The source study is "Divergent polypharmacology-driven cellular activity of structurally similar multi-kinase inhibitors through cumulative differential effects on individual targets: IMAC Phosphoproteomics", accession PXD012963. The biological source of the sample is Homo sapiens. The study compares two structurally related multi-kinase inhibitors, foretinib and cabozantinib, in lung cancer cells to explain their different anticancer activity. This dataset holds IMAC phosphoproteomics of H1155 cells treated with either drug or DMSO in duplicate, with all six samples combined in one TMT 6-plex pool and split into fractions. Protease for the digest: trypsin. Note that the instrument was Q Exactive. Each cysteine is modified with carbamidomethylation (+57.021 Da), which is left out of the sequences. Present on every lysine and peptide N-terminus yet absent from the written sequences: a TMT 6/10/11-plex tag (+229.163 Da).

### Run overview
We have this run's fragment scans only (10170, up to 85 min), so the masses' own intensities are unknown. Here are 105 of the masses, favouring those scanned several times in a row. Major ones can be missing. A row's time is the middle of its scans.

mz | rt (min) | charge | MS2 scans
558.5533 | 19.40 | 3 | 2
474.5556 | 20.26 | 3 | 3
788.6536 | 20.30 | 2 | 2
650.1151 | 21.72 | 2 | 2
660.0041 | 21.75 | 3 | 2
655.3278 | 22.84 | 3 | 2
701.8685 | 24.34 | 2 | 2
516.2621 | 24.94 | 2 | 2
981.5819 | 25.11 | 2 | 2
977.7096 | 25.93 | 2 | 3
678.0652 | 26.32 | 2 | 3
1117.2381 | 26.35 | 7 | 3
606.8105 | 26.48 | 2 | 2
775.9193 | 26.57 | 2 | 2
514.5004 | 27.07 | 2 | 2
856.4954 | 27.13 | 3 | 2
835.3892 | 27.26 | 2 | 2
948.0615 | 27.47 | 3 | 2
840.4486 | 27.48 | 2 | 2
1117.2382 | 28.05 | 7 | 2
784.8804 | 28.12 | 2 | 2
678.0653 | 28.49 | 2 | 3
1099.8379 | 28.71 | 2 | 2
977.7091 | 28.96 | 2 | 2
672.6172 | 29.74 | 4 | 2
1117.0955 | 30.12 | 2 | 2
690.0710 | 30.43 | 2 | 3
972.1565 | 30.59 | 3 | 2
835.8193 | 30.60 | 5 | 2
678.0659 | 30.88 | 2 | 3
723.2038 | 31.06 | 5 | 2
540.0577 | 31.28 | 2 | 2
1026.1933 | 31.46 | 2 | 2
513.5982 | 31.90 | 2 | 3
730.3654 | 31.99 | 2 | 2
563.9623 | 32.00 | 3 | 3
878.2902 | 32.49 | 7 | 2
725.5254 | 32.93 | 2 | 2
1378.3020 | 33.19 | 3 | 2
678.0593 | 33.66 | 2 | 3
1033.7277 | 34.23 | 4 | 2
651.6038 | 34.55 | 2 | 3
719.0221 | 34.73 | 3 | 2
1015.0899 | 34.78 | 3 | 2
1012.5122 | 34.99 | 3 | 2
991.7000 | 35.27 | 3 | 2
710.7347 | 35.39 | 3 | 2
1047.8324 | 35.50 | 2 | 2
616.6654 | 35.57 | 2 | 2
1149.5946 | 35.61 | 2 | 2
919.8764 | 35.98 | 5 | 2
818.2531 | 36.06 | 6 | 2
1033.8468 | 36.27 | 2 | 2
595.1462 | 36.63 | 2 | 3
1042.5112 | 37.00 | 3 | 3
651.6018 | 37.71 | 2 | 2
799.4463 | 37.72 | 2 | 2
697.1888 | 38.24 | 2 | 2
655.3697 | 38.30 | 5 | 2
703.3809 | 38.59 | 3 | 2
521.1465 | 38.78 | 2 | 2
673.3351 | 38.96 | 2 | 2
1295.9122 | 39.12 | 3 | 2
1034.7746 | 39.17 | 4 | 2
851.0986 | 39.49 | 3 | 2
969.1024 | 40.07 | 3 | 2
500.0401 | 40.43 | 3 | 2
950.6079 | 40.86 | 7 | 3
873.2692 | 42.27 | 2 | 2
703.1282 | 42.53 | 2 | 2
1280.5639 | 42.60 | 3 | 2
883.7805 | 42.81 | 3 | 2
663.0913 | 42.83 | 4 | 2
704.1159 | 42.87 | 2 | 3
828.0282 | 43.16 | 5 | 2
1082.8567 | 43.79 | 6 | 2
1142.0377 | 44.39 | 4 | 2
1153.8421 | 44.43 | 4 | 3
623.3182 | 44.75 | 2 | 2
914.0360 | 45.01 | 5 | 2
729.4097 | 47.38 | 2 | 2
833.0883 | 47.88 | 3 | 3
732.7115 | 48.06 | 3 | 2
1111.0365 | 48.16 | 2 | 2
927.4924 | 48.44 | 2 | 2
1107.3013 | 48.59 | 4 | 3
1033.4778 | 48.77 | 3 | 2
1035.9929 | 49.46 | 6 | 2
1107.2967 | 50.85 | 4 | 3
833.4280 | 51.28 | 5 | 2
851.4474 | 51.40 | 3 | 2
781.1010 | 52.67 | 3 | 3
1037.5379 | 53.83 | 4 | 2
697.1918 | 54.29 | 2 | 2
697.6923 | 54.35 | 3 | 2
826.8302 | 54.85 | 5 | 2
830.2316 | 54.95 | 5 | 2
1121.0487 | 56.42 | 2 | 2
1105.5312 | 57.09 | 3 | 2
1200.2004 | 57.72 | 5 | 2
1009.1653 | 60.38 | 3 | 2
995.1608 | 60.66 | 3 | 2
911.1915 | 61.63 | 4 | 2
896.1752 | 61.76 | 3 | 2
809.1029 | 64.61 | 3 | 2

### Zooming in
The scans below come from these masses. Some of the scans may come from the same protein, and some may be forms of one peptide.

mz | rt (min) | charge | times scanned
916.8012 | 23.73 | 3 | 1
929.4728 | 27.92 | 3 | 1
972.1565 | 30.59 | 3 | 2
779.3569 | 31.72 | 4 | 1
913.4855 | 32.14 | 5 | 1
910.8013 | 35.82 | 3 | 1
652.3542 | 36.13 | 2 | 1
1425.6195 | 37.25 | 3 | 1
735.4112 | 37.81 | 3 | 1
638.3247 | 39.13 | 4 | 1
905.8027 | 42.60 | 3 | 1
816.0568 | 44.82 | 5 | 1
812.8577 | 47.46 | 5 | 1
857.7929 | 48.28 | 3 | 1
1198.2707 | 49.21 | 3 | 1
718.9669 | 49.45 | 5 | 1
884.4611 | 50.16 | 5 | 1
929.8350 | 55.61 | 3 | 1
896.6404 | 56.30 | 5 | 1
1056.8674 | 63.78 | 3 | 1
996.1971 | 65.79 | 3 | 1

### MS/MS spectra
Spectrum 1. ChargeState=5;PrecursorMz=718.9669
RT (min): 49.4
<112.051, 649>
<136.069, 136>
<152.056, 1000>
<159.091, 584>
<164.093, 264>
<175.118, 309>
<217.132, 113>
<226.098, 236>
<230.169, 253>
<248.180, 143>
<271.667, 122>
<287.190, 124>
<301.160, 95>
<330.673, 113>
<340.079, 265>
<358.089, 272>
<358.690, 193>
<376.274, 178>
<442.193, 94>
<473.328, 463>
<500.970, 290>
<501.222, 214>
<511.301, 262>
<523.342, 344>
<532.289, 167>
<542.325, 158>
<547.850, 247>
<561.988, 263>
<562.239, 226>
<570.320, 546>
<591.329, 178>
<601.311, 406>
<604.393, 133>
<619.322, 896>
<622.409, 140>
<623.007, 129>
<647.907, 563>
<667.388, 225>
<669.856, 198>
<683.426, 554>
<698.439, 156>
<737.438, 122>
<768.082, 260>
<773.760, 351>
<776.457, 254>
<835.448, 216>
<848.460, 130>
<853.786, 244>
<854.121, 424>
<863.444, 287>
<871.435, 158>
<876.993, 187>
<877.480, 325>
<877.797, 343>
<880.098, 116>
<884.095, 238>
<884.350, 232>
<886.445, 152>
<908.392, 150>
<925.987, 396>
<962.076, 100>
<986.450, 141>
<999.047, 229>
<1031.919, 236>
Interpretation: TGSGSPFAGNS(+79.97)PAREGEQDAASLKDVFK (confidence 98%)
Source protein: Zinc finger CCCH domain-containing protein 4 (ZC3H4, Q9UPT8)
Explained peaks:
* 230.169 = intact tag
* 376.274 = y(1)
* 523.342 = y(2)
* 532.289 = b(4)
* 547.850 = y(5)^2
* 591.329 = a(5)
* 601.311 = b(5)-H2O
* 604.393 = y(6)^2
* 619.322 = b(5)
* 622.409 = y(3)
* 647.907 = y(7)^2
* 683.426 = y(8)^2
* 737.438 = y(4)
* 773.760 = y(17)^3
* 776.457 = y(10)^2
* 835.448 = a(7)
* 863.444 = b(7)
* 886.445 = y(20)^3

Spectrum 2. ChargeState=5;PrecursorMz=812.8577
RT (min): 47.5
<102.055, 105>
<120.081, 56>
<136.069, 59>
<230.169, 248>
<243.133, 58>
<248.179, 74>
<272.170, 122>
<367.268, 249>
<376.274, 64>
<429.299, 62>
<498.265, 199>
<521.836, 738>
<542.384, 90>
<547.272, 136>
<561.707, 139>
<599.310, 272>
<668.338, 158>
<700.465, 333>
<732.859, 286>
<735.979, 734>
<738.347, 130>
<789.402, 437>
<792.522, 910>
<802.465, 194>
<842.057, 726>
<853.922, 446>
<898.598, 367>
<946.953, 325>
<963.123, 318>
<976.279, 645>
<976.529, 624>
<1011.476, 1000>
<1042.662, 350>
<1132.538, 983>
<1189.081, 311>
Interpretation: AMDEMNGKEIEGEEIEIVLAKPPDKK at M+1 (confidence 99%)
Source protein: Heterogeneous nuclear ribonucleoprotein R (HNRNPR, O43390)
Explained peaks:
* 102.055 = imm E
* 230.169 = intact tag
* 243.133 = internal EI
* 367.268 = y(2)^2
* 376.274 = y(1)
* 429.299 = internal AK
* 521.836 = y(5)^2
* 542.384 = internal LAK
* 547.272 = b(3)
* 561.707 = y(9)^3
* 668.338 = b(8)^2
* 700.465 = y(6)^2
* 732.859 = b(9)^2
* 735.979 = y(7)^2
* 789.402 = b(10)^2
* 792.522 = y(8)^2
* 842.057 = y(9)^2
* 853.922 = b(11)^2
* 898.598 = y(10)^2
* 946.953 = b(13)^2
* 963.123 = y(11)^2
* 1011.476 = b(14)^2
* 1042.662 = y(5)
* 1132.538 = b(16)^2
* 1189.081 = b(17)^2

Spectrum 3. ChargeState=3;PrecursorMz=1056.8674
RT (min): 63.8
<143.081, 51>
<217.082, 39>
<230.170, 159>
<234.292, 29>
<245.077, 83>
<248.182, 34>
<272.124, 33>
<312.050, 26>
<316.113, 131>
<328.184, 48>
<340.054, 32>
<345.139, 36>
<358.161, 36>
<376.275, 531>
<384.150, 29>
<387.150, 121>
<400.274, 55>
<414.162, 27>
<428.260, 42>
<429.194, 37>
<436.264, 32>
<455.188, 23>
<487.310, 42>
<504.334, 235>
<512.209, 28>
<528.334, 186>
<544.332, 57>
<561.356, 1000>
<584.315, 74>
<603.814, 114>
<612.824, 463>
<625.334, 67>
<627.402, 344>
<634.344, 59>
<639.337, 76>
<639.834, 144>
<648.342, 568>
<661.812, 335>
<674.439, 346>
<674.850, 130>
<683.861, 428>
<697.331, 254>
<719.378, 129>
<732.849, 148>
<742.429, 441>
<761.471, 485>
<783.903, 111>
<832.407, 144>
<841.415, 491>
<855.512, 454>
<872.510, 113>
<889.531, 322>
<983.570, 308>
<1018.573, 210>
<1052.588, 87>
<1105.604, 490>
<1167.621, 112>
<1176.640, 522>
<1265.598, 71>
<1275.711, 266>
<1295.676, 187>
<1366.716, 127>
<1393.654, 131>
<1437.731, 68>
Interpretation: GLQVDLQS(+79.97)DGAAAEDIVASEQSLGQK at M+1 (confidence 99%)
Source protein: DNA replication licensing factor MCM4 (MCM4, P33991)
Explained peaks:
* 143.081 = internal AA
* 217.082 = internal SE
* 230.170 = intact tag
* 245.077 = internal ED
* 272.124 = internal AAE
* 316.113 = internal AED
* 328.184 = internal VDL
* 340.054 = internal S(+79.97)DG
* 345.139 = internal SEQ
* 358.161 = internal EDI
* 376.275 = y(1)
* 387.150 = internal AAED
* 400.274 = b(2)
* 436.264 = y(6)-H2O^2
* 487.310 = y(2)-NH3
* 504.334 = y(2)
* 528.334 = b(3)
* 544.332 = y(3)-NH3
* 561.356 = y(3)
* 627.402 = b(4)
* 674.439 = y(4)
* 742.429 = b(5)
* 761.471 = y(5)
* 855.512 = b(6)
* 872.510 = y(6)-NH3
* 889.531 = y(6)
* 983.570 = b(7)
* 1018.573 = y(7)
* 1052.588 = b(8)-H3PO4
* 1105.604 = y(8)
* 1167.621 = b(9)-H3PO4
* 1176.640 = y(9)
* 1265.598 = b(9)
* 1275.711 = y(10)
* 1295.676 = b(11)-H3PO4
* 1366.716 = b(12)-H3PO4
* 1393.654 = b(11)

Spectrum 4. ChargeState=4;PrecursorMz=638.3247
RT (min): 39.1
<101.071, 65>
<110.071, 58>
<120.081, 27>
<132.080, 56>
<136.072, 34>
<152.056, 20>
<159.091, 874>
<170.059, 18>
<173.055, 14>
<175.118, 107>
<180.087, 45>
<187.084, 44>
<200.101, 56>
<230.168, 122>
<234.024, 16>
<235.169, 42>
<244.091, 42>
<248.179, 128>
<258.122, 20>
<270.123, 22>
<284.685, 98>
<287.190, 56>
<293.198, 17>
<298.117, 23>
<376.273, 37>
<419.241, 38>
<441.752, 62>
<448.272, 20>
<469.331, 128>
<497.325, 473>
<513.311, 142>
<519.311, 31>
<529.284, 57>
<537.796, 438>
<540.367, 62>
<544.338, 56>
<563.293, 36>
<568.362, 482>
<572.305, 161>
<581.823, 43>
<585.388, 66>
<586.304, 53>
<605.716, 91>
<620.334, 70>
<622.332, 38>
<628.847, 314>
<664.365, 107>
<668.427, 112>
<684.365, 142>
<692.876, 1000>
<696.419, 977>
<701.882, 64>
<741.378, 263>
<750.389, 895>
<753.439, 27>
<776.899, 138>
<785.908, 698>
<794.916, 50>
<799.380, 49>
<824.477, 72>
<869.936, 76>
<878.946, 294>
Interpretation: GPIAQWADGAIS(+79.97)PNGHRPQLR (confidence 99%)
Source protein: WASH complex subunit 2A (WASHC2A, Q641Q2) (or a close relative)
Explained peaks:
* 101.071 = imm Q
* 110.071 = imm H
* 159.091 = imm W
* 173.055 = internal DG
* 175.118 = y(1)
* 200.101 = internal AQ
* 230.168 = intact tag
* 244.091 = internal ADG
* 258.122 = internal WA
* 287.190 = b(1)
* 469.331 = a(3)
* 497.325 = b(3)
* 513.311 = y(4)
* 529.284 = y(9)-NH3^2
* 537.796 = y(9)^2
* 540.367 = a(4)
* 568.362 = b(4)
* 572.305 = y(10)-H3PO4^2
* 628.847 = y(11)-H3PO4^2
* 664.365 = y(12)-H3PO4^2
* 668.427 = a(5)
* 692.876 = y(13)-H3PO4^2
* 696.419 = b(5)
* 750.389 = y(14)-H3PO4^2
* 785.908 = y(15)-H3PO4^2
* 799.380 = y(14)^2
* 878.946 = y(16)-H3PO4^2

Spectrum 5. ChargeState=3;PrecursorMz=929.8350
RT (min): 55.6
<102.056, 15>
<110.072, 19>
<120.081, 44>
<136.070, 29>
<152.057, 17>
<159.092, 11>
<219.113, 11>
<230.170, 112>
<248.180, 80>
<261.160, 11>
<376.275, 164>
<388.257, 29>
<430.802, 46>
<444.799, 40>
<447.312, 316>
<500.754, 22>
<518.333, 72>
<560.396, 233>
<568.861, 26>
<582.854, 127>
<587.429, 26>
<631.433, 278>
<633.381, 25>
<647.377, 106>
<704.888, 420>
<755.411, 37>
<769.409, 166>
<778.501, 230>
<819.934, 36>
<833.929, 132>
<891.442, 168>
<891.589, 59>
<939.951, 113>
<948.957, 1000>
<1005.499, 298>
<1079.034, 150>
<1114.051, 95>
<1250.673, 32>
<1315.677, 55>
Interpretation: KTSLFEEDEEDDLFAIAK (confidence 99%)
Source protein: WASH complex subunit 2A (WASHC2A, Q641Q2)
Explained peaks:
* 102.056 = imm E
* 120.081 = imm F
* 219.113 = internal FA
* 230.170 = intact tag
* 261.160 = internal LF
* 376.275 = y(1)
* 388.257 = b(3)^2
* 444.799 = b(4)^2
* 447.312 = y(2)
* 518.333 = b(5)^2
* 560.396 = y(3)
* 582.854 = b(6)^2
* 587.429 = b(1)
* 631.433 = y(4)
* 647.377 = b(7)^2
* 704.888 = b(8)^2
* 769.409 = b(9)^2
* 778.501 = y(5)
* 833.929 = b(10)^2
* 891.442 = b(11)^2
* 891.589 = y(6)
* 939.951 = b(12)-H2O^2
* 948.957 = b(12)^2
* 1005.499 = b(13)^2
* 1079.034 = b(14)^2
* 1250.673 = y(9)

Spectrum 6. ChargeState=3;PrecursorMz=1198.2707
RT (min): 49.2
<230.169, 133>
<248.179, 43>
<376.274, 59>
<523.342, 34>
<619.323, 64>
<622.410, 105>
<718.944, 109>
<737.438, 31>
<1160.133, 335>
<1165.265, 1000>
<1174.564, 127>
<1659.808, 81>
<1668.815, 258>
Interpretation: TGSGSPFAGNS(+79.97)PAREGEQDAASLKDVFK at M+2 (confidence 85%) / other (confidence 15%)
Source protein: Zinc finger CCCH domain-containing protein 4 (ZC3H4, Q9UPT8)
Explained peaks:
* 230.169 = intact tag
* 376.274 = y(1)
* 523.342 = y(2)
* 619.323 = b(5)
* 622.410 = y(3)
* 718.944 = y(9)^2
* 737.438 = y(4)
* 1160.133 = y(17)^2
* 1174.564 = b(11)-H3PO4

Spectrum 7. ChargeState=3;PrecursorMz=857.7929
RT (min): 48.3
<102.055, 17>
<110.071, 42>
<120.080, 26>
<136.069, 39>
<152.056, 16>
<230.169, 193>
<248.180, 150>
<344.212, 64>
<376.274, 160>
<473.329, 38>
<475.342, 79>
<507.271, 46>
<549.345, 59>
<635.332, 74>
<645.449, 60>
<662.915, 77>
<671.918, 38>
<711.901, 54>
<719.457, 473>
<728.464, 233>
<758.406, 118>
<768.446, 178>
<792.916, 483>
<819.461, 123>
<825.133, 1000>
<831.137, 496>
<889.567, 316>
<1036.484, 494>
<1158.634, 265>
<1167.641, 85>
Interpretation: NYQSQADIPIRS(+79.97)PFGIVK (confidence 99%)
Source protein: Zinc finger protein 638 (ZNF638, Q14966)
Explained peaks:
* 120.080 = imm F
* 230.169 = intact tag
* 344.212 = b(1)
* 376.274 = y(1)
* 475.342 = y(2)
* 507.271 = b(2)
* 635.332 = b(3)
* 645.449 = y(4)
* 662.915 = y(10)-H3PO4^2
* 711.901 = y(10)^2
* 719.457 = y(11)-H3PO4^2
* 758.406 = b(11)^2
* 768.446 = y(11)^2
* 792.916 = b(12)-H3PO4^2
* 825.133 = parent-H3PO4^3
* 889.567 = y(6)
* 1036.484 = b(7)

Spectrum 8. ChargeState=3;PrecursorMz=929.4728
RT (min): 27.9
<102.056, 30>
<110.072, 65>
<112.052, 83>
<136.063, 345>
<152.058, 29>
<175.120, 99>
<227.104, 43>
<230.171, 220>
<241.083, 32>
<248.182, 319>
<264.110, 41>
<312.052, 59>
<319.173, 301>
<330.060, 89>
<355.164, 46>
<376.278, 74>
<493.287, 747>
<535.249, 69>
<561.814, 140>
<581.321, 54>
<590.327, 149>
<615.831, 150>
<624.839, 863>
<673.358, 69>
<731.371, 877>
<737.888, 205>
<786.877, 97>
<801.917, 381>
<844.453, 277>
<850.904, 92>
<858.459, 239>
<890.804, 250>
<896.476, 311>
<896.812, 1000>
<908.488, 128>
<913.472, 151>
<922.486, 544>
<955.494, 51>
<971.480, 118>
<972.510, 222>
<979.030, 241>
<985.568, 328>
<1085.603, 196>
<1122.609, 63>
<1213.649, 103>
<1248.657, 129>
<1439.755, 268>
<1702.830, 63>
Interpretation: ARVVNTDHGS(+79.97)PEQLQIPVTDSGR at M+1 (confidence 99%)
Source protein: Splicing regulator SDE2 (SDE2, Q6IQ49)
Explained peaks:
* 102.056 = imm E
* 110.072 = imm H
* 175.120 = y(1)
* 227.104 = internal PE
* 230.171 = intact tag
* 319.173 = y(3)
* 355.164 = internal PEQ
* 493.287 = b(7)^2
* 535.249 = y(5)
* 561.814 = b(8)^2
* 581.321 = b(9)-H2O^2
* 590.327 = b(9)^2
* 624.839 = b(10)-H3PO4^2
* 673.358 = b(11)-H3PO4^2
* 731.371 = y(7)
* 737.888 = b(12)-H3PO4^2
* 786.877 = b(12)^2
* 801.917 = b(13)-H3PO4^2
* 844.453 = y(8)
* 850.904 = b(13)^2
* 858.459 = b(14)-H3PO4^2
* 896.476 = parent-H3PO4^3
* 896.812 = parent-H3PO4^3 13C
* 922.486 = b(15)-H3PO4^2
* 955.494 = y(9)-NH3
* 971.480 = b(15)^2
* 972.510 = y(9)
* 979.030 = b(16)-H3PO4^2
* 985.568 = b(7)
* 1085.603 = y(10)
* 1122.609 = b(8)
* 1213.649 = y(11)
* 1248.657 = b(10)-H3PO4
* 1439.755 = y(13)
* 1702.830 = y(16)-H3PO4

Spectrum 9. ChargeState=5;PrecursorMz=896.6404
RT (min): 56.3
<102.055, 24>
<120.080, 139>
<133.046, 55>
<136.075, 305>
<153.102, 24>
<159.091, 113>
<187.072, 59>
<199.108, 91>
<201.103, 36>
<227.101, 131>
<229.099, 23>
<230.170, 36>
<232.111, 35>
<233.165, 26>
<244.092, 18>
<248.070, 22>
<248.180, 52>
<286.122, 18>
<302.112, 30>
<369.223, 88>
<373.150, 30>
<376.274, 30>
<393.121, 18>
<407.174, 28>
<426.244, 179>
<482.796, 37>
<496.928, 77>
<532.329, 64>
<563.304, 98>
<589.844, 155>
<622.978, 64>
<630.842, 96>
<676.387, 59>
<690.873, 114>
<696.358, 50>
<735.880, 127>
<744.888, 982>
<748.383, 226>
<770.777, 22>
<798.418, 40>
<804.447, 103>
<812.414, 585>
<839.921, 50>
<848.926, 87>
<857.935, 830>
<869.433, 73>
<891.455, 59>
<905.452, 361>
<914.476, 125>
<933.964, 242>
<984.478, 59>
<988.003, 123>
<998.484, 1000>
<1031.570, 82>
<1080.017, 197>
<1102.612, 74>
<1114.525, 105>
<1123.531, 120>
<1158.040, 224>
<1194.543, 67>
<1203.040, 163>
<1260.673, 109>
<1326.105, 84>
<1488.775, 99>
Interpretation: TEFKVDSDDQWGEYSCVFLPEPMGTANIQLHGPPR (confidence 99%)
Source protein: Basigin (BSG, P35613)
Explained peaks:
* 102.055 = imm E
* 120.080 = imm F
* 136.075 = imm Y
* 159.091 = imm W
* 187.072 = internal GE
* 199.108 = internal PE-CO
* 201.103 = internal PM-CO
* 227.101 = internal PE
* 229.099 = internal PM
* 230.170 = intact tag
* 244.092 = internal DQ
* 248.070 = internal SC
* 286.122 = internal PMG
* 369.223 = y(3)
* 373.150 = internal WGE
* 407.174 = internal CVF
* 426.244 = y(4)
* 482.796 = b(4)^2
* 496.928 = y(14)^3
* 532.329 = b(5)^2
* 563.304 = y(5)
* 589.844 = b(6)^2
* 630.842 = y(12)^2
* 676.387 = y(6)
* 690.873 = b(8)^2
* 696.358 = y(13)^2
* 735.880 = y(14)-H2O^2
* 744.888 = y(14)^2
* 748.383 = b(9)^2
* 804.447 = y(7)
* 812.414 = b(10)^2
* 848.926 = y(16)-H2O^2
* 857.935 = y(16)^2
* 905.452 = b(11)^2
* 914.476 = y(17)^2
* 933.964 = b(12)^2
* 988.003 = y(18)^2
* 998.484 = b(13)^2
* 1031.570 = y(9)
* 1080.017 = b(14)^2
* 1102.612 = y(10)
* 1114.525 = b(15)-H2O^2
* 1123.531 = b(15)^2
* 1194.543 = b(16)-H2O^2
* 1260.673 = y(12)
* 1488.775 = y(14)

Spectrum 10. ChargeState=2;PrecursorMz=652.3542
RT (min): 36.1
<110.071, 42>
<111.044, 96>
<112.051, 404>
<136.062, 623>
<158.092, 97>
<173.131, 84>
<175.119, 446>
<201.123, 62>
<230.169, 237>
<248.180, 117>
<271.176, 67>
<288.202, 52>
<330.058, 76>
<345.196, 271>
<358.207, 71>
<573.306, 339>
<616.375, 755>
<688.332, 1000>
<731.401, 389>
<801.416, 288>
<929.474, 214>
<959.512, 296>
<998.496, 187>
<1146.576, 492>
Interpretation: DIDDLQSIR (confidence 99%)
Source protein: Carbonyl reductase [NADPH] 1 (CBR1, P16152) (or a close relative)
Explained peaks:
* 158.092 = y(1)-NH3
* 175.119 = y(1)
* 201.123 = internal SI
* 230.169 = intact tag
* 271.176 = y(2)-NH3
* 288.202 = y(2)
* 345.196 = b(1)
* 358.207 = y(3)-NH3
* 573.306 = b(3)
* 616.375 = y(5)
* 688.332 = b(4)
* 731.401 = y(6)
* 801.416 = b(5)
* 929.474 = b(6)
* 959.512 = y(8)
* 998.496 = b(7)-H2O

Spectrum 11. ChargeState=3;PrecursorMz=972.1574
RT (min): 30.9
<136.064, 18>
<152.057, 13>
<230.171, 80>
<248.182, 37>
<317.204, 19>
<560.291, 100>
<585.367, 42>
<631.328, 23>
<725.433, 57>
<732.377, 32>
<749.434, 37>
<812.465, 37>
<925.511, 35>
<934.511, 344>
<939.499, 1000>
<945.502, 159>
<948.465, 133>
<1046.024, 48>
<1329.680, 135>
Interpretation: SQDATFS(+79.97)PGSEQAEKSPGPIVSR at M+1 (confidence 90%)
Source protein: Zinc finger C3HC-type protein 1 (ZC3HC1, Q86WB0)
Explained peaks:
* 230.171 = intact tag
* 317.204 = b(1)
* 560.291 = b(3)
* 585.367 = y(9)^2
* 631.328 = b(4)
* 725.433 = y(7)
* 732.377 = b(5)
* 749.434 = y(12)^2
* 812.465 = y(8)
* 925.511 = y(16)-H2O^2
* 934.511 = y(16)^2
* 948.465 = b(7)-H3PO4
* 1046.024 = b(16)-H3PO4^2

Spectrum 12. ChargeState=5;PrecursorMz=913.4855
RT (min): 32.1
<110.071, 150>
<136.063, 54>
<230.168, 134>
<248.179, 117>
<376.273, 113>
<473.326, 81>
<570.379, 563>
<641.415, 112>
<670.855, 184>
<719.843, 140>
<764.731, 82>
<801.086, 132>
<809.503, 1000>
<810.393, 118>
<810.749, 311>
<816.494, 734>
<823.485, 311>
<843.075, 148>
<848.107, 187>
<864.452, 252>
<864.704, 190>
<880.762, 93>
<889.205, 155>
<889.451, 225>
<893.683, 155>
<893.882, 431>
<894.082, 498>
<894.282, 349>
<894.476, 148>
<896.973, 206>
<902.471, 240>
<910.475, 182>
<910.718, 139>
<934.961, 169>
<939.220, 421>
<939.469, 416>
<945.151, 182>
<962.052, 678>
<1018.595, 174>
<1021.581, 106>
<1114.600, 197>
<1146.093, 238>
Interpretation: LS(+79.97)RGSIDREDGSLQGPIGNQHIYQPVGKPDPAAPPK at M+1 (confidence 40%) / LSRGS(+79.97)IDREDGSLQGPIGNQHIYQPVGKPDPAAPPK at M+1 (confidence 25%) / LS(+79.97)RGSIDREDGSLQGPIGN(+0.98)QHIYQPVGKPDPAAPPK (confidence 15%) / other (confidence 20%)
Source protein: Focal adhesion kinase 1 (PTK2, Q05397), if the peptide is right
Explained peaks (best match):
* 110.071 = imm H
* 230.168 = intact tag
* 376.273 = y(1)
* 473.326 = y(2)
* 570.379 = y(3)
* 641.415 = y(4)
* 670.855 = b(10)-H3PO4^2
* 719.843 = b(10)^2
* 809.503 = y(6)
* 816.494 = y(12)^2
* 823.485 = internal PVGKPD
* 843.075 = b(21)^3
* 880.762 = b(22)^3
* 893.683 = parent-H3PO4^5
* 893.882 = parent-H3PO4^5 13C
* 894.082 = parent-H3PO4^5 13C2
* 894.282 = parent-H3PO4^5 13C3
* 962.052 = y(14)^2
* 1018.595 = y(15)^2
* 1021.581 = y(8)

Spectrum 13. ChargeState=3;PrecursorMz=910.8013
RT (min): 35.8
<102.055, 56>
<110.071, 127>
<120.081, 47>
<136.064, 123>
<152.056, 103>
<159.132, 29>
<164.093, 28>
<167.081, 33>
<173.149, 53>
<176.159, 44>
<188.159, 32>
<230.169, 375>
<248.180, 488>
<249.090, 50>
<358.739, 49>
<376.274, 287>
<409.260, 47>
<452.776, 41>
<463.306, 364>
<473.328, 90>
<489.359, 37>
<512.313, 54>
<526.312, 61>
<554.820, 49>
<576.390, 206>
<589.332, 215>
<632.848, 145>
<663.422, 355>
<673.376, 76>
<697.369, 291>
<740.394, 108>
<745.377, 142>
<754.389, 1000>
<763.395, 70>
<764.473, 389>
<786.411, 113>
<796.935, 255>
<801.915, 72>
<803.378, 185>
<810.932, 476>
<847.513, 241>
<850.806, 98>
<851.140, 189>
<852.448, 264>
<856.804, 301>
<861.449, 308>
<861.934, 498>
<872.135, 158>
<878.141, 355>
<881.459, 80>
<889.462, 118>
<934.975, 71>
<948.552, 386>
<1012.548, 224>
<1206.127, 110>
Interpretation: KETSFGS(+79.97)SENITM(+15.99)TSLSK (confidence 90%) / KETSFGSS(+79.97)ENITM(+15.99)TSLSK (confidence 10%)
Localization is not certain.
Source protein: Synergin gamma (SYNRG, Q9UMZ2)
Explained peaks (best match):
* 102.055 = imm E
* 120.081 = imm F
* 230.169 = intact tag
* 249.090 = internal TM(+15.99)
* 358.739 = b(2)^2
* 376.274 = y(1)
* 409.260 = b(3)^2
* 452.776 = b(4)^2
* 463.306 = y(2)
* 526.312 = b(5)^2
* 554.820 = b(6)^2
* 576.390 = y(3)
* 589.332 = b(7)-H3PO4^2
* 632.848 = b(8)-H3PO4^2
* 663.422 = y(4)
* 697.369 = b(9)-H3PO4^2
* 754.389 = b(10)-H3PO4^2
* 764.473 = y(5)
* 803.378 = b(10)^2
* 810.932 = b(11)-H3PO4^2
* 861.449 = b(12)-H3PO4^2
* 878.141 = parent-H3PO4^3
* 889.462 = parent-CH4SO^3
* 934.975 = b(13)-H3PO4^2
* 948.552 = y(7)-CH4SO
* 1012.548 = y(7)

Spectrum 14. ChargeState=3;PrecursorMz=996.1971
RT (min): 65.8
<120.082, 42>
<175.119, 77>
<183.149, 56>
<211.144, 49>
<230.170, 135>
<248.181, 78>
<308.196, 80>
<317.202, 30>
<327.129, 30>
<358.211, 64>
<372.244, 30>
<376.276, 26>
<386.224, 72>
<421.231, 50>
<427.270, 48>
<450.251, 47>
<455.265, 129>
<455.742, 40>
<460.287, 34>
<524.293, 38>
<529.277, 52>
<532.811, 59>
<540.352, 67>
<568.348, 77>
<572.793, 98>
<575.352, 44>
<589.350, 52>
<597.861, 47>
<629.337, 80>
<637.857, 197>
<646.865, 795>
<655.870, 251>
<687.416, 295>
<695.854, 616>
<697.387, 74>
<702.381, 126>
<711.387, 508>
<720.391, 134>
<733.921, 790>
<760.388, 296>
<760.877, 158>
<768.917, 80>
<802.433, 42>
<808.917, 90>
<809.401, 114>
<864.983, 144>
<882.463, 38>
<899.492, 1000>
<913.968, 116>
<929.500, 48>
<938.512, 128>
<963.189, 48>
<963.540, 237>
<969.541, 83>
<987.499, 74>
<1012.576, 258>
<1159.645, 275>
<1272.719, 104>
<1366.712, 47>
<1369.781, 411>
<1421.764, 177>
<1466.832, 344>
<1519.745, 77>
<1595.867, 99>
Interpretation: SS(+79.97)KSFSLDEPPLFIPDNIATIR at M+1 (confidence 75%) / S(+79.97)SKSFSLDEPPLFIPDNIATIR at M+1 (confidence 25%)
Localization is not certain.
Source protein: PHD finger protein 3 (PHF3, Q92576)
Explained peaks (best match):
* 120.082 = imm F
* 175.119 = y(1)
* 183.149 = internal PL-CO
* 211.144 = internal PL
* 230.170 = intact tag
* 308.196 = internal PPL
* 317.202 = b(1)
* 327.129 = internal PDN
* 358.211 = internal PLF
* 372.244 = b(3)-H3PO4^2
* 386.224 = b(2)-H3PO4
* 421.231 = b(3)^2
* 450.251 = y(8)^2
* 455.265 = internal PPLF
* 455.742 = b(4)-H2O^2
* 460.287 = y(4)
* 529.277 = b(5)-H2O^2
* 532.811 = b(6)-H3PO4^2
* 568.348 = internal PPLFI
* 572.793 = b(6)-H2O^2
* 589.350 = b(7)-H3PO4^2
* 629.337 = b(7)-H2O^2
* 646.865 = b(8)-H3PO4^2
* 687.416 = y(6)
* 695.854 = b(8)^2
* 711.387 = b(9)-H3PO4^2
* 733.921 = y(13)^2
* 802.433 = y(7)
* 864.983 = b(12)-H3PO4^2
* 882.463 = y(8)-NH3
* 899.492 = y(8)
* 913.968 = b(12)^2
* 938.512 = b(13)-H3PO4^2
* 987.499 = b(13)^2
* 1012.576 = y(9)
* 1159.645 = y(10)
* 1272.719 = y(11)
* 1369.781 = y(12)
* 1421.764 = b(9)-H3PO4
* 1466.832 = y(13)
* 1519.745 = b(9)
* 1595.867 = y(14)

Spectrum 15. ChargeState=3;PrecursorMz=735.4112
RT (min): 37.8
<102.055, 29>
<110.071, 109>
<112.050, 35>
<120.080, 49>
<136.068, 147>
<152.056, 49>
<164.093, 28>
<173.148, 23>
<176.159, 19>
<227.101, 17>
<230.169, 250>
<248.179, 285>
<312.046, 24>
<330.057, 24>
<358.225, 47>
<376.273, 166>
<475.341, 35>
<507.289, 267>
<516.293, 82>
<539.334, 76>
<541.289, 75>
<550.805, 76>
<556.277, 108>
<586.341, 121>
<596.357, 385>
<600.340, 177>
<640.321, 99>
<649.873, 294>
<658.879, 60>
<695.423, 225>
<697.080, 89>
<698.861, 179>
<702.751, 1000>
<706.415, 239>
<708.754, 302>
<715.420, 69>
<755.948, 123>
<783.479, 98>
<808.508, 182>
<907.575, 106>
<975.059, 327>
Interpretation: QNS(+79.97)KDSVVLVGYK (confidence 98%)
Source protein: Protein FAM135A (FAM135A, Q9P2D6)
Explained peaks:
* 230.169 = intact tag
* 358.225 = b(1)
* 376.273 = y(1)
* 507.289 = b(5)-H3PO4^2
* 539.334 = y(2)
* 541.289 = b(3)-H3PO4
* 550.805 = b(6)-H3PO4^2
* 556.277 = b(5)^2
* 596.357 = y(3)
* 600.340 = b(7)-H3PO4^2
* 640.321 = b(7)-H2O^2
* 649.873 = b(8)-H3PO4^2
* 695.423 = y(4)
* 698.861 = b(8)^2
* 702.751 = parent-H3PO4^3
* 706.415 = b(9)-H3PO4^2
* 755.948 = b(10)-H3PO4^2
* 783.479 = y(10)^2
* 808.508 = y(5)
* 907.575 = y(6)

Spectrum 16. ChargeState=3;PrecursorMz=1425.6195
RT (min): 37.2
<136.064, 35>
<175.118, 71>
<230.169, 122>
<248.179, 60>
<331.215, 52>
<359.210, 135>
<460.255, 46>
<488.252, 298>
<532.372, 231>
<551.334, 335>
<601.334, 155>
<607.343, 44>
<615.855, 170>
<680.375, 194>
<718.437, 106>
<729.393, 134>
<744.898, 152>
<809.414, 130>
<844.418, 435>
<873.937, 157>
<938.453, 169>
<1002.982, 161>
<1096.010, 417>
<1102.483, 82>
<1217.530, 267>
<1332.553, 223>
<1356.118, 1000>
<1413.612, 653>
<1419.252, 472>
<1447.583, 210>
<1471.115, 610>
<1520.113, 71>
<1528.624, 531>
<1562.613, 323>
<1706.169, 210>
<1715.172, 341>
Interpretation: EEIQDEEDDDDYVEEGEEEEEEEEGGLRGEKR at M+2 (confidence 99%)
Source protein: Acidic leucine-rich nuclear phosphoprotein 32 family member E (ANP32E, Q9BTT0)
Explained peaks:
* 175.118 = y(1)
* 230.169 = intact tag
* 331.215 = y(3)^2
* 359.210 = b(1)
* 460.255 = a(2)
* 488.252 = b(2)
* 532.372 = y(2)
* 551.334 = y(8)^2
* 601.334 = b(3)
* 607.343 = y(9)-NH3^2
* 615.855 = y(9)^2
* 680.375 = y(10)^2
* 718.437 = y(4)
* 729.393 = b(4)
* 744.898 = y(11)^2
* 809.414 = y(12)^2
* 844.418 = b(5)
* 873.937 = y(13)^2
* 938.453 = y(14)^2
* 1002.982 = y(15)^2
* 1096.010 = y(17)^2
* 1217.530 = b(8)
* 1332.553 = b(9)
* 1356.118 = y(21)^2
* 1447.583 = b(10)
* 1562.613 = b(11)

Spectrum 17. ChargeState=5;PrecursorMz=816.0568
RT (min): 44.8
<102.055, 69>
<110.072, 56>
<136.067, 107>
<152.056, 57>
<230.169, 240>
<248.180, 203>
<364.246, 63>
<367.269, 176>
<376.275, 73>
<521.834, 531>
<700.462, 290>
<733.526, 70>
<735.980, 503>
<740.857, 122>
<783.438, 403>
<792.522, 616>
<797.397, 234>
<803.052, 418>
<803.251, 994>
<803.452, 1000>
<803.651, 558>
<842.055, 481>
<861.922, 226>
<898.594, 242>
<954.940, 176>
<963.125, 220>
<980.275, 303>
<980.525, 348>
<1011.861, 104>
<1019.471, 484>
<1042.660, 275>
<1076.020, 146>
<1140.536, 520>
Interpretation: AMDEM(+15.99)NGKEIEGEEIEIVLAKPPDKK at M+1 (confidence 50%) / AM(+15.99)DEMNGKEIEGEEIEIVLAKPPDKK at M+1 (confidence 50%)
Localization is not certain.
Source protein: Heterogeneous nuclear ribonucleoprotein R (HNRNPR, O43390)
Explained peaks (best match):
* 102.055 = imm E
* 230.169 = intact tag
* 367.269 = y(2)^2
* 376.275 = y(1)
* 521.834 = y(5)^2
* 700.462 = y(6)^2
* 733.526 = y(2)
* 735.980 = y(7)^2
* 740.857 = b(9)^2
* 792.522 = y(8)^2
* 797.397 = b(10)^2
* 803.052 = parent-CH4SO^5
* 803.251 = parent-CH4SO^5 13C
* 803.452 = parent-CH4SO^5 13C2
* 803.651 = parent-CH4SO^5 13C3
* 842.055 = y(9)^2
* 861.922 = b(11)^2
* 898.594 = y(10)^2
* 963.125 = y(11)^2
* 1011.861 = b(21)^3
* 1019.471 = b(14)^2
* 1042.660 = y(5)
* 1076.020 = b(15)^2
* 1140.536 = b(16)^2

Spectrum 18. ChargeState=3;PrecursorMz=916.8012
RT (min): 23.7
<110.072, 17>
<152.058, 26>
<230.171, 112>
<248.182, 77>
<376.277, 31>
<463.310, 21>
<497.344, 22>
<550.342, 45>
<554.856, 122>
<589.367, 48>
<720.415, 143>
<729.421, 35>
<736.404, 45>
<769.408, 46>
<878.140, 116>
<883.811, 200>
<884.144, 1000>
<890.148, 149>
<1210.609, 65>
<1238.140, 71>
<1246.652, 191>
Interpretation: LHKRDS(+79.97)FDNCSLGESSK at M+1 (confidence 98%)
Source protein: Telomere-associated protein RIF1 (RIF1, Q5UIP0)
Explained peaks:
* 110.072 = imm H
* 230.171 = intact tag
* 376.277 = y(1)
* 463.310 = y(2)
* 497.344 = b(4)^2
* 550.342 = y(3)
* 554.856 = b(5)^2
* 589.367 = b(6)-H3PO4^2
* 720.415 = b(8)-H3PO4^2
* 736.404 = y(5)
* 769.408 = b(8)^2
* 883.811 = parent-H3PO4^3
* 884.144 = parent-H3PO4^3 13C
* 1210.609 = y(9)

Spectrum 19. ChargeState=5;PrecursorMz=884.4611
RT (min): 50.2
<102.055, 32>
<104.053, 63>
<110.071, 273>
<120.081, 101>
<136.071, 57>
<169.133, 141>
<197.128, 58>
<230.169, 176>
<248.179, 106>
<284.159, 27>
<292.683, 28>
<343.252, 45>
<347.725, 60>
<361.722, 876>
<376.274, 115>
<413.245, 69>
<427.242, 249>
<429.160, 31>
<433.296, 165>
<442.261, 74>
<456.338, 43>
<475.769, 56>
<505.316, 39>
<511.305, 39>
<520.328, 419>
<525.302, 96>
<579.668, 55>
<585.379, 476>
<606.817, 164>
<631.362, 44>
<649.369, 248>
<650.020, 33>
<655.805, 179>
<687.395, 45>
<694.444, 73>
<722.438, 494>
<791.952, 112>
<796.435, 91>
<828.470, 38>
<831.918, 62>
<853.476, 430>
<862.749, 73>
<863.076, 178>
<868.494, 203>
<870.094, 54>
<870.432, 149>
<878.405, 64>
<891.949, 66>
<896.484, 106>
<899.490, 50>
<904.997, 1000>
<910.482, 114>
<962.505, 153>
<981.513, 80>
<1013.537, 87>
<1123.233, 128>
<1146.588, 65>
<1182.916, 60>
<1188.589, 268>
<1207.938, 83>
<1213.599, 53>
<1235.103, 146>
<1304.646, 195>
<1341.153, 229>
Interpretation: ILEHMPVSNQKPDTDEAEDPEKMLANFESGK at M+2 (confidence 99%)
Source protein: Probable ATP-dependent RNA helicase DDX23 (DDX23, Q9BUQ8)
Explained peaks:
* 102.055 = imm E
* 104.053 = imm M
* 110.071 = imm H
* 120.081 = imm F
* 169.133 = internal PV-CO
* 197.128 = internal PV
* 230.169 = intact tag
* 284.159 = internal PVS
* 343.252 = b(1)
* 361.722 = b(4)^2
* 376.274 = y(1)
* 427.242 = b(5)^2
* 429.160 = internal PDTD
* 433.296 = y(2)
* 456.338 = b(2)
* 475.769 = b(6)^2
* 520.328 = y(3)
* 525.302 = b(7)^2
* 585.379 = b(3)
* 631.362 = y(4)-H2O
* 649.369 = y(4)
* 650.020 = b(13)^3
* 687.395 = internal SNQK
* 694.444 = a(4)
* 722.438 = b(4)
* 791.952 = y(10)^2
* 796.435 = y(5)
* 853.476 = b(5)
* 868.494 = b(11)^2
* 870.094 = b(19)^3
* 870.432 = b(19)^3 13C
* 896.484 = y(12)-NH3^2
* 904.997 = y(12)^2
* 910.482 = y(6)
* 962.505 = y(13)^2
* 981.513 = y(7)
* 1123.233 = y(24)^3
* 1188.589 = y(26)^3
* 1235.103 = y(18)^2
* 1304.646 = b(19)^2
* 1341.153 = y(20)^2

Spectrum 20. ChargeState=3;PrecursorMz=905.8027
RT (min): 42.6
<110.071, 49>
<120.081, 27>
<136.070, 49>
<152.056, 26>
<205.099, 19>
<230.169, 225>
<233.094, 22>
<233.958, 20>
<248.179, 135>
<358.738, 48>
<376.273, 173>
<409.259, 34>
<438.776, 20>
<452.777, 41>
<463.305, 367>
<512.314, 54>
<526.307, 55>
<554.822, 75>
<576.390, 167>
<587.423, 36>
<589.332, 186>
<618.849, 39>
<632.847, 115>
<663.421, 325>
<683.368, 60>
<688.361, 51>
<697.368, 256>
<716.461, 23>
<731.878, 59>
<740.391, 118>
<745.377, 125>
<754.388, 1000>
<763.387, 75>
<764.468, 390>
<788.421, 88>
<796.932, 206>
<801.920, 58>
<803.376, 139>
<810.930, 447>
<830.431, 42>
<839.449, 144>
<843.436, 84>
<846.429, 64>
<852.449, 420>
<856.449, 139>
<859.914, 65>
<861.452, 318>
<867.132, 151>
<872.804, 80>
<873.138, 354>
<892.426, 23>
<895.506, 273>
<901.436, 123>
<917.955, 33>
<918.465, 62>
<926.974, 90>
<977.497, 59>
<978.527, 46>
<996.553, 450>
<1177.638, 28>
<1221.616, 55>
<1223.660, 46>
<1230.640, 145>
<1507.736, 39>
Interpretation: KETSFGS(+79.97)SENITMTSLSK at M+1 (confidence 90%) / KETSFGSS(+79.97)ENITMTSLSK at M+1 (confidence 5%)
Localization is not certain.
Source protein: Synergin gamma (SYNRG, Q9UMZ2)
Explained peaks (best match):
* 120.081 = imm F
* 205.099 = internal TM-CO
* 230.169 = intact tag
* 233.094 = internal TM
* 358.738 = b(2)^2
* 376.273 = y(1)
* 409.259 = b(3)^2
* 452.777 = b(4)^2
* 463.305 = y(2)
* 526.307 = b(5)^2
* 554.822 = b(6)^2
* 576.390 = y(3)
* 587.423 = b(1)
* 589.332 = b(7)-H3PO4^2
* 632.847 = b(8)-H3PO4^2
* 663.421 = y(4)
* 697.368 = b(9)-H3PO4^2
* 716.461 = b(2)
* 754.388 = b(10)-H3PO4^2
* 764.468 = y(5)
* 803.376 = b(10)^2
* 810.930 = b(11)-H3PO4^2
* 859.914 = b(11)^2
* 861.452 = b(12)-H3PO4^2
* 872.804 = parent-H3PO4^3
* 873.138 = parent-H3PO4^3 13C
* 895.506 = y(6)
* 901.436 = b(12)-H2O^2
* 926.974 = b(13)-H3PO4^2
* 977.497 = b(14)-H3PO4^2
* 996.553 = y(7)
* 1177.638 = b(7)-H3PO4

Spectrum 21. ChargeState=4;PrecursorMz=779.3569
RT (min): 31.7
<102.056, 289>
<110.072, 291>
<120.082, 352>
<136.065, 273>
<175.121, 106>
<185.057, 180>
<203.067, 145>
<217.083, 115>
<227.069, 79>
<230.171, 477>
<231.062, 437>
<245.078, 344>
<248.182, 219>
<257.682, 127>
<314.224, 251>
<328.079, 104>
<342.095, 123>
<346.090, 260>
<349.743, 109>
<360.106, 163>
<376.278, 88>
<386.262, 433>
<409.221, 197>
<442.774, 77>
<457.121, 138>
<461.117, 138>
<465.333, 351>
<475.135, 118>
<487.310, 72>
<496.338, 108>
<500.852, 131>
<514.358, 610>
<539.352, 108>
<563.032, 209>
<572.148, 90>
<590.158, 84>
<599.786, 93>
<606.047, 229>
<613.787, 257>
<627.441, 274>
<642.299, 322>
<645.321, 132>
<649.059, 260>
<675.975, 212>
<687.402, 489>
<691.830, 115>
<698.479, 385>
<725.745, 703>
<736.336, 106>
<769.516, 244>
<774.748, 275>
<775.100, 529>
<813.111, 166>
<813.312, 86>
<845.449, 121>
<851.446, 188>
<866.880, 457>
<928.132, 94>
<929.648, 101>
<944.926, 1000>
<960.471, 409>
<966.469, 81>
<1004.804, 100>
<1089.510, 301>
Interpretation: NWDSLDEHGVCTADKDCEDAYR (confidence 99%)
Source protein: Mitochondrial tRNA-specific 2-thiouridylase 1 (TRMU, O75648)
Explained peaks:
* 102.056 = imm E
* 110.072 = imm H
* 175.121 = y(1)
* 230.171 = intact tag
* 409.221 = y(3)
* 613.787 = b(8)^2
* 642.299 = b(9)^2
* 645.321 = b(3)
* 675.975 = y(15)^3
* 691.830 = b(10)^2
* 736.336 = y(10)^2
* 775.100 = parent-NH3^4
* 813.312 = y(6)
* 845.449 = b(5)
* 866.880 = y(12)^2
* 944.926 = y(14)^2
* 960.471 = b(6)
* 1089.510 = b(7)

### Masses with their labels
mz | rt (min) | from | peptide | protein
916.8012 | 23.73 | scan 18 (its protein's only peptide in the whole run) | LHKRDS(+79.97)FDNCSLGESSK at M+1 | RIF1 (rests on one peptide)
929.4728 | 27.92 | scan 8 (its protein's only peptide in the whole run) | ARVVNTDHGS(+79.97)PEQLQIPVTDSGR at M+1 | SDE2 (rests on one peptide)
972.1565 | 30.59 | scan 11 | SQDATFS(+79.97)PGSEQAEKSPGPIVSR at M+1 | ZC3HC1
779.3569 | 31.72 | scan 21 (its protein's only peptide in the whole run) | NWDSLDEHGVCTADKDCEDAYR | TRMU (rests on one peptide)
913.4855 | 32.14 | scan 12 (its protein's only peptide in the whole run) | LS(+79.97)RGSIDREDGSLQGPIGNQHIYQPVGKPDPAAPPK at M+1 (only a guess) | PTK2, if the peptide is right (rests on one peptide)
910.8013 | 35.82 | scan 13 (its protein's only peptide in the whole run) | KETSFGS(+79.97)SENITM(+15.99)TSLSK (site uncertain) | SYNRG (rests on one peptide)
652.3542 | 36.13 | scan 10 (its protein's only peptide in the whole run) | DIDDLQSIR | CBR1 (or a close relative) (rests on one peptide)
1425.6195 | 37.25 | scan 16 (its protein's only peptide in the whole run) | EEIQDEEDDDDYVEEGEEEEEEEEGGLRGEKR at M+2 | ANP32E (rests on one peptide)
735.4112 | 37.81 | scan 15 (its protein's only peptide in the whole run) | QNS(+79.97)KDSVVLVGYK | FAM135A (rests on one peptide)
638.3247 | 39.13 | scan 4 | GPIAQWADGAIS(+79.97)PNGHRPQLR | WASHC2A (or a close relative)
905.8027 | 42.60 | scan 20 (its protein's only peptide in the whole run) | KETSFGS(+79.97)SENITMTSLSK at M+1 (site uncertain) | SYNRG (rests on one peptide)
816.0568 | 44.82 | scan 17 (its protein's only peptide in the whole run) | AMDEM(+15.99)NGKEIEGEEIEIVLAKPPDKK at M+1 (site uncertain) | HNRNPR (rests on one peptide)
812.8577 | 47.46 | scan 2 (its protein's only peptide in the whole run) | AMDEMNGKEIEGEEIEIVLAKPPDKK at M+1 | HNRNPR (rests on one peptide)
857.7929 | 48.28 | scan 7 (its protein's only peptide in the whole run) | NYQSQADIPIRS(+79.97)PFGIVK | ZNF638 (rests on one peptide)
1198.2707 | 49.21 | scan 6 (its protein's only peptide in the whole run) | TGSGSPFAGNS(+79.97)PAREGEQDAASLKDVFK at M+2 | ZC3H4 (rests on one peptide)
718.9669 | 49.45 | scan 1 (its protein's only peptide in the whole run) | TGSGSPFAGNS(+79.97)PAREGEQDAASLKDVFK | ZC3H4 (rests on one peptide)
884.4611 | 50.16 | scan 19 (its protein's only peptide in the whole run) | ILEHMPVSNQKPDTDEAEDPEKMLANFESGK at M+2 | DDX23 (rests on one peptide)
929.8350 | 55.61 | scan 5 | KTSLFEEDEEDDLFAIAK | WASHC2A
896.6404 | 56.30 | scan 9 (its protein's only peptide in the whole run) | TEFKVDSDDQWGEYSCVFLPEPMGTANIQLHGPPR | BSG (rests on one peptide)
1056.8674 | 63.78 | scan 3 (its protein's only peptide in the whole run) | GLQVDLQS(+79.97)DGAAAEDIVASEQSLGQK at M+1 | MCM4 (rests on one peptide)
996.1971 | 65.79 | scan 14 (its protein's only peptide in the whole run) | SS(+79.97)KSFSLDEPPLFIPDNIATIR at M+1 (site uncertain) | PHF3 (rests on one peptide)

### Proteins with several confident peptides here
- Scans 4 and 5: 2 peptides of WASH complex subunit 2A (WASHC2A, Q641Q2). These scans cover residues 661-678 and 1064-1084 of its 1341 residues. 1 of the peptides could also come from a close relative.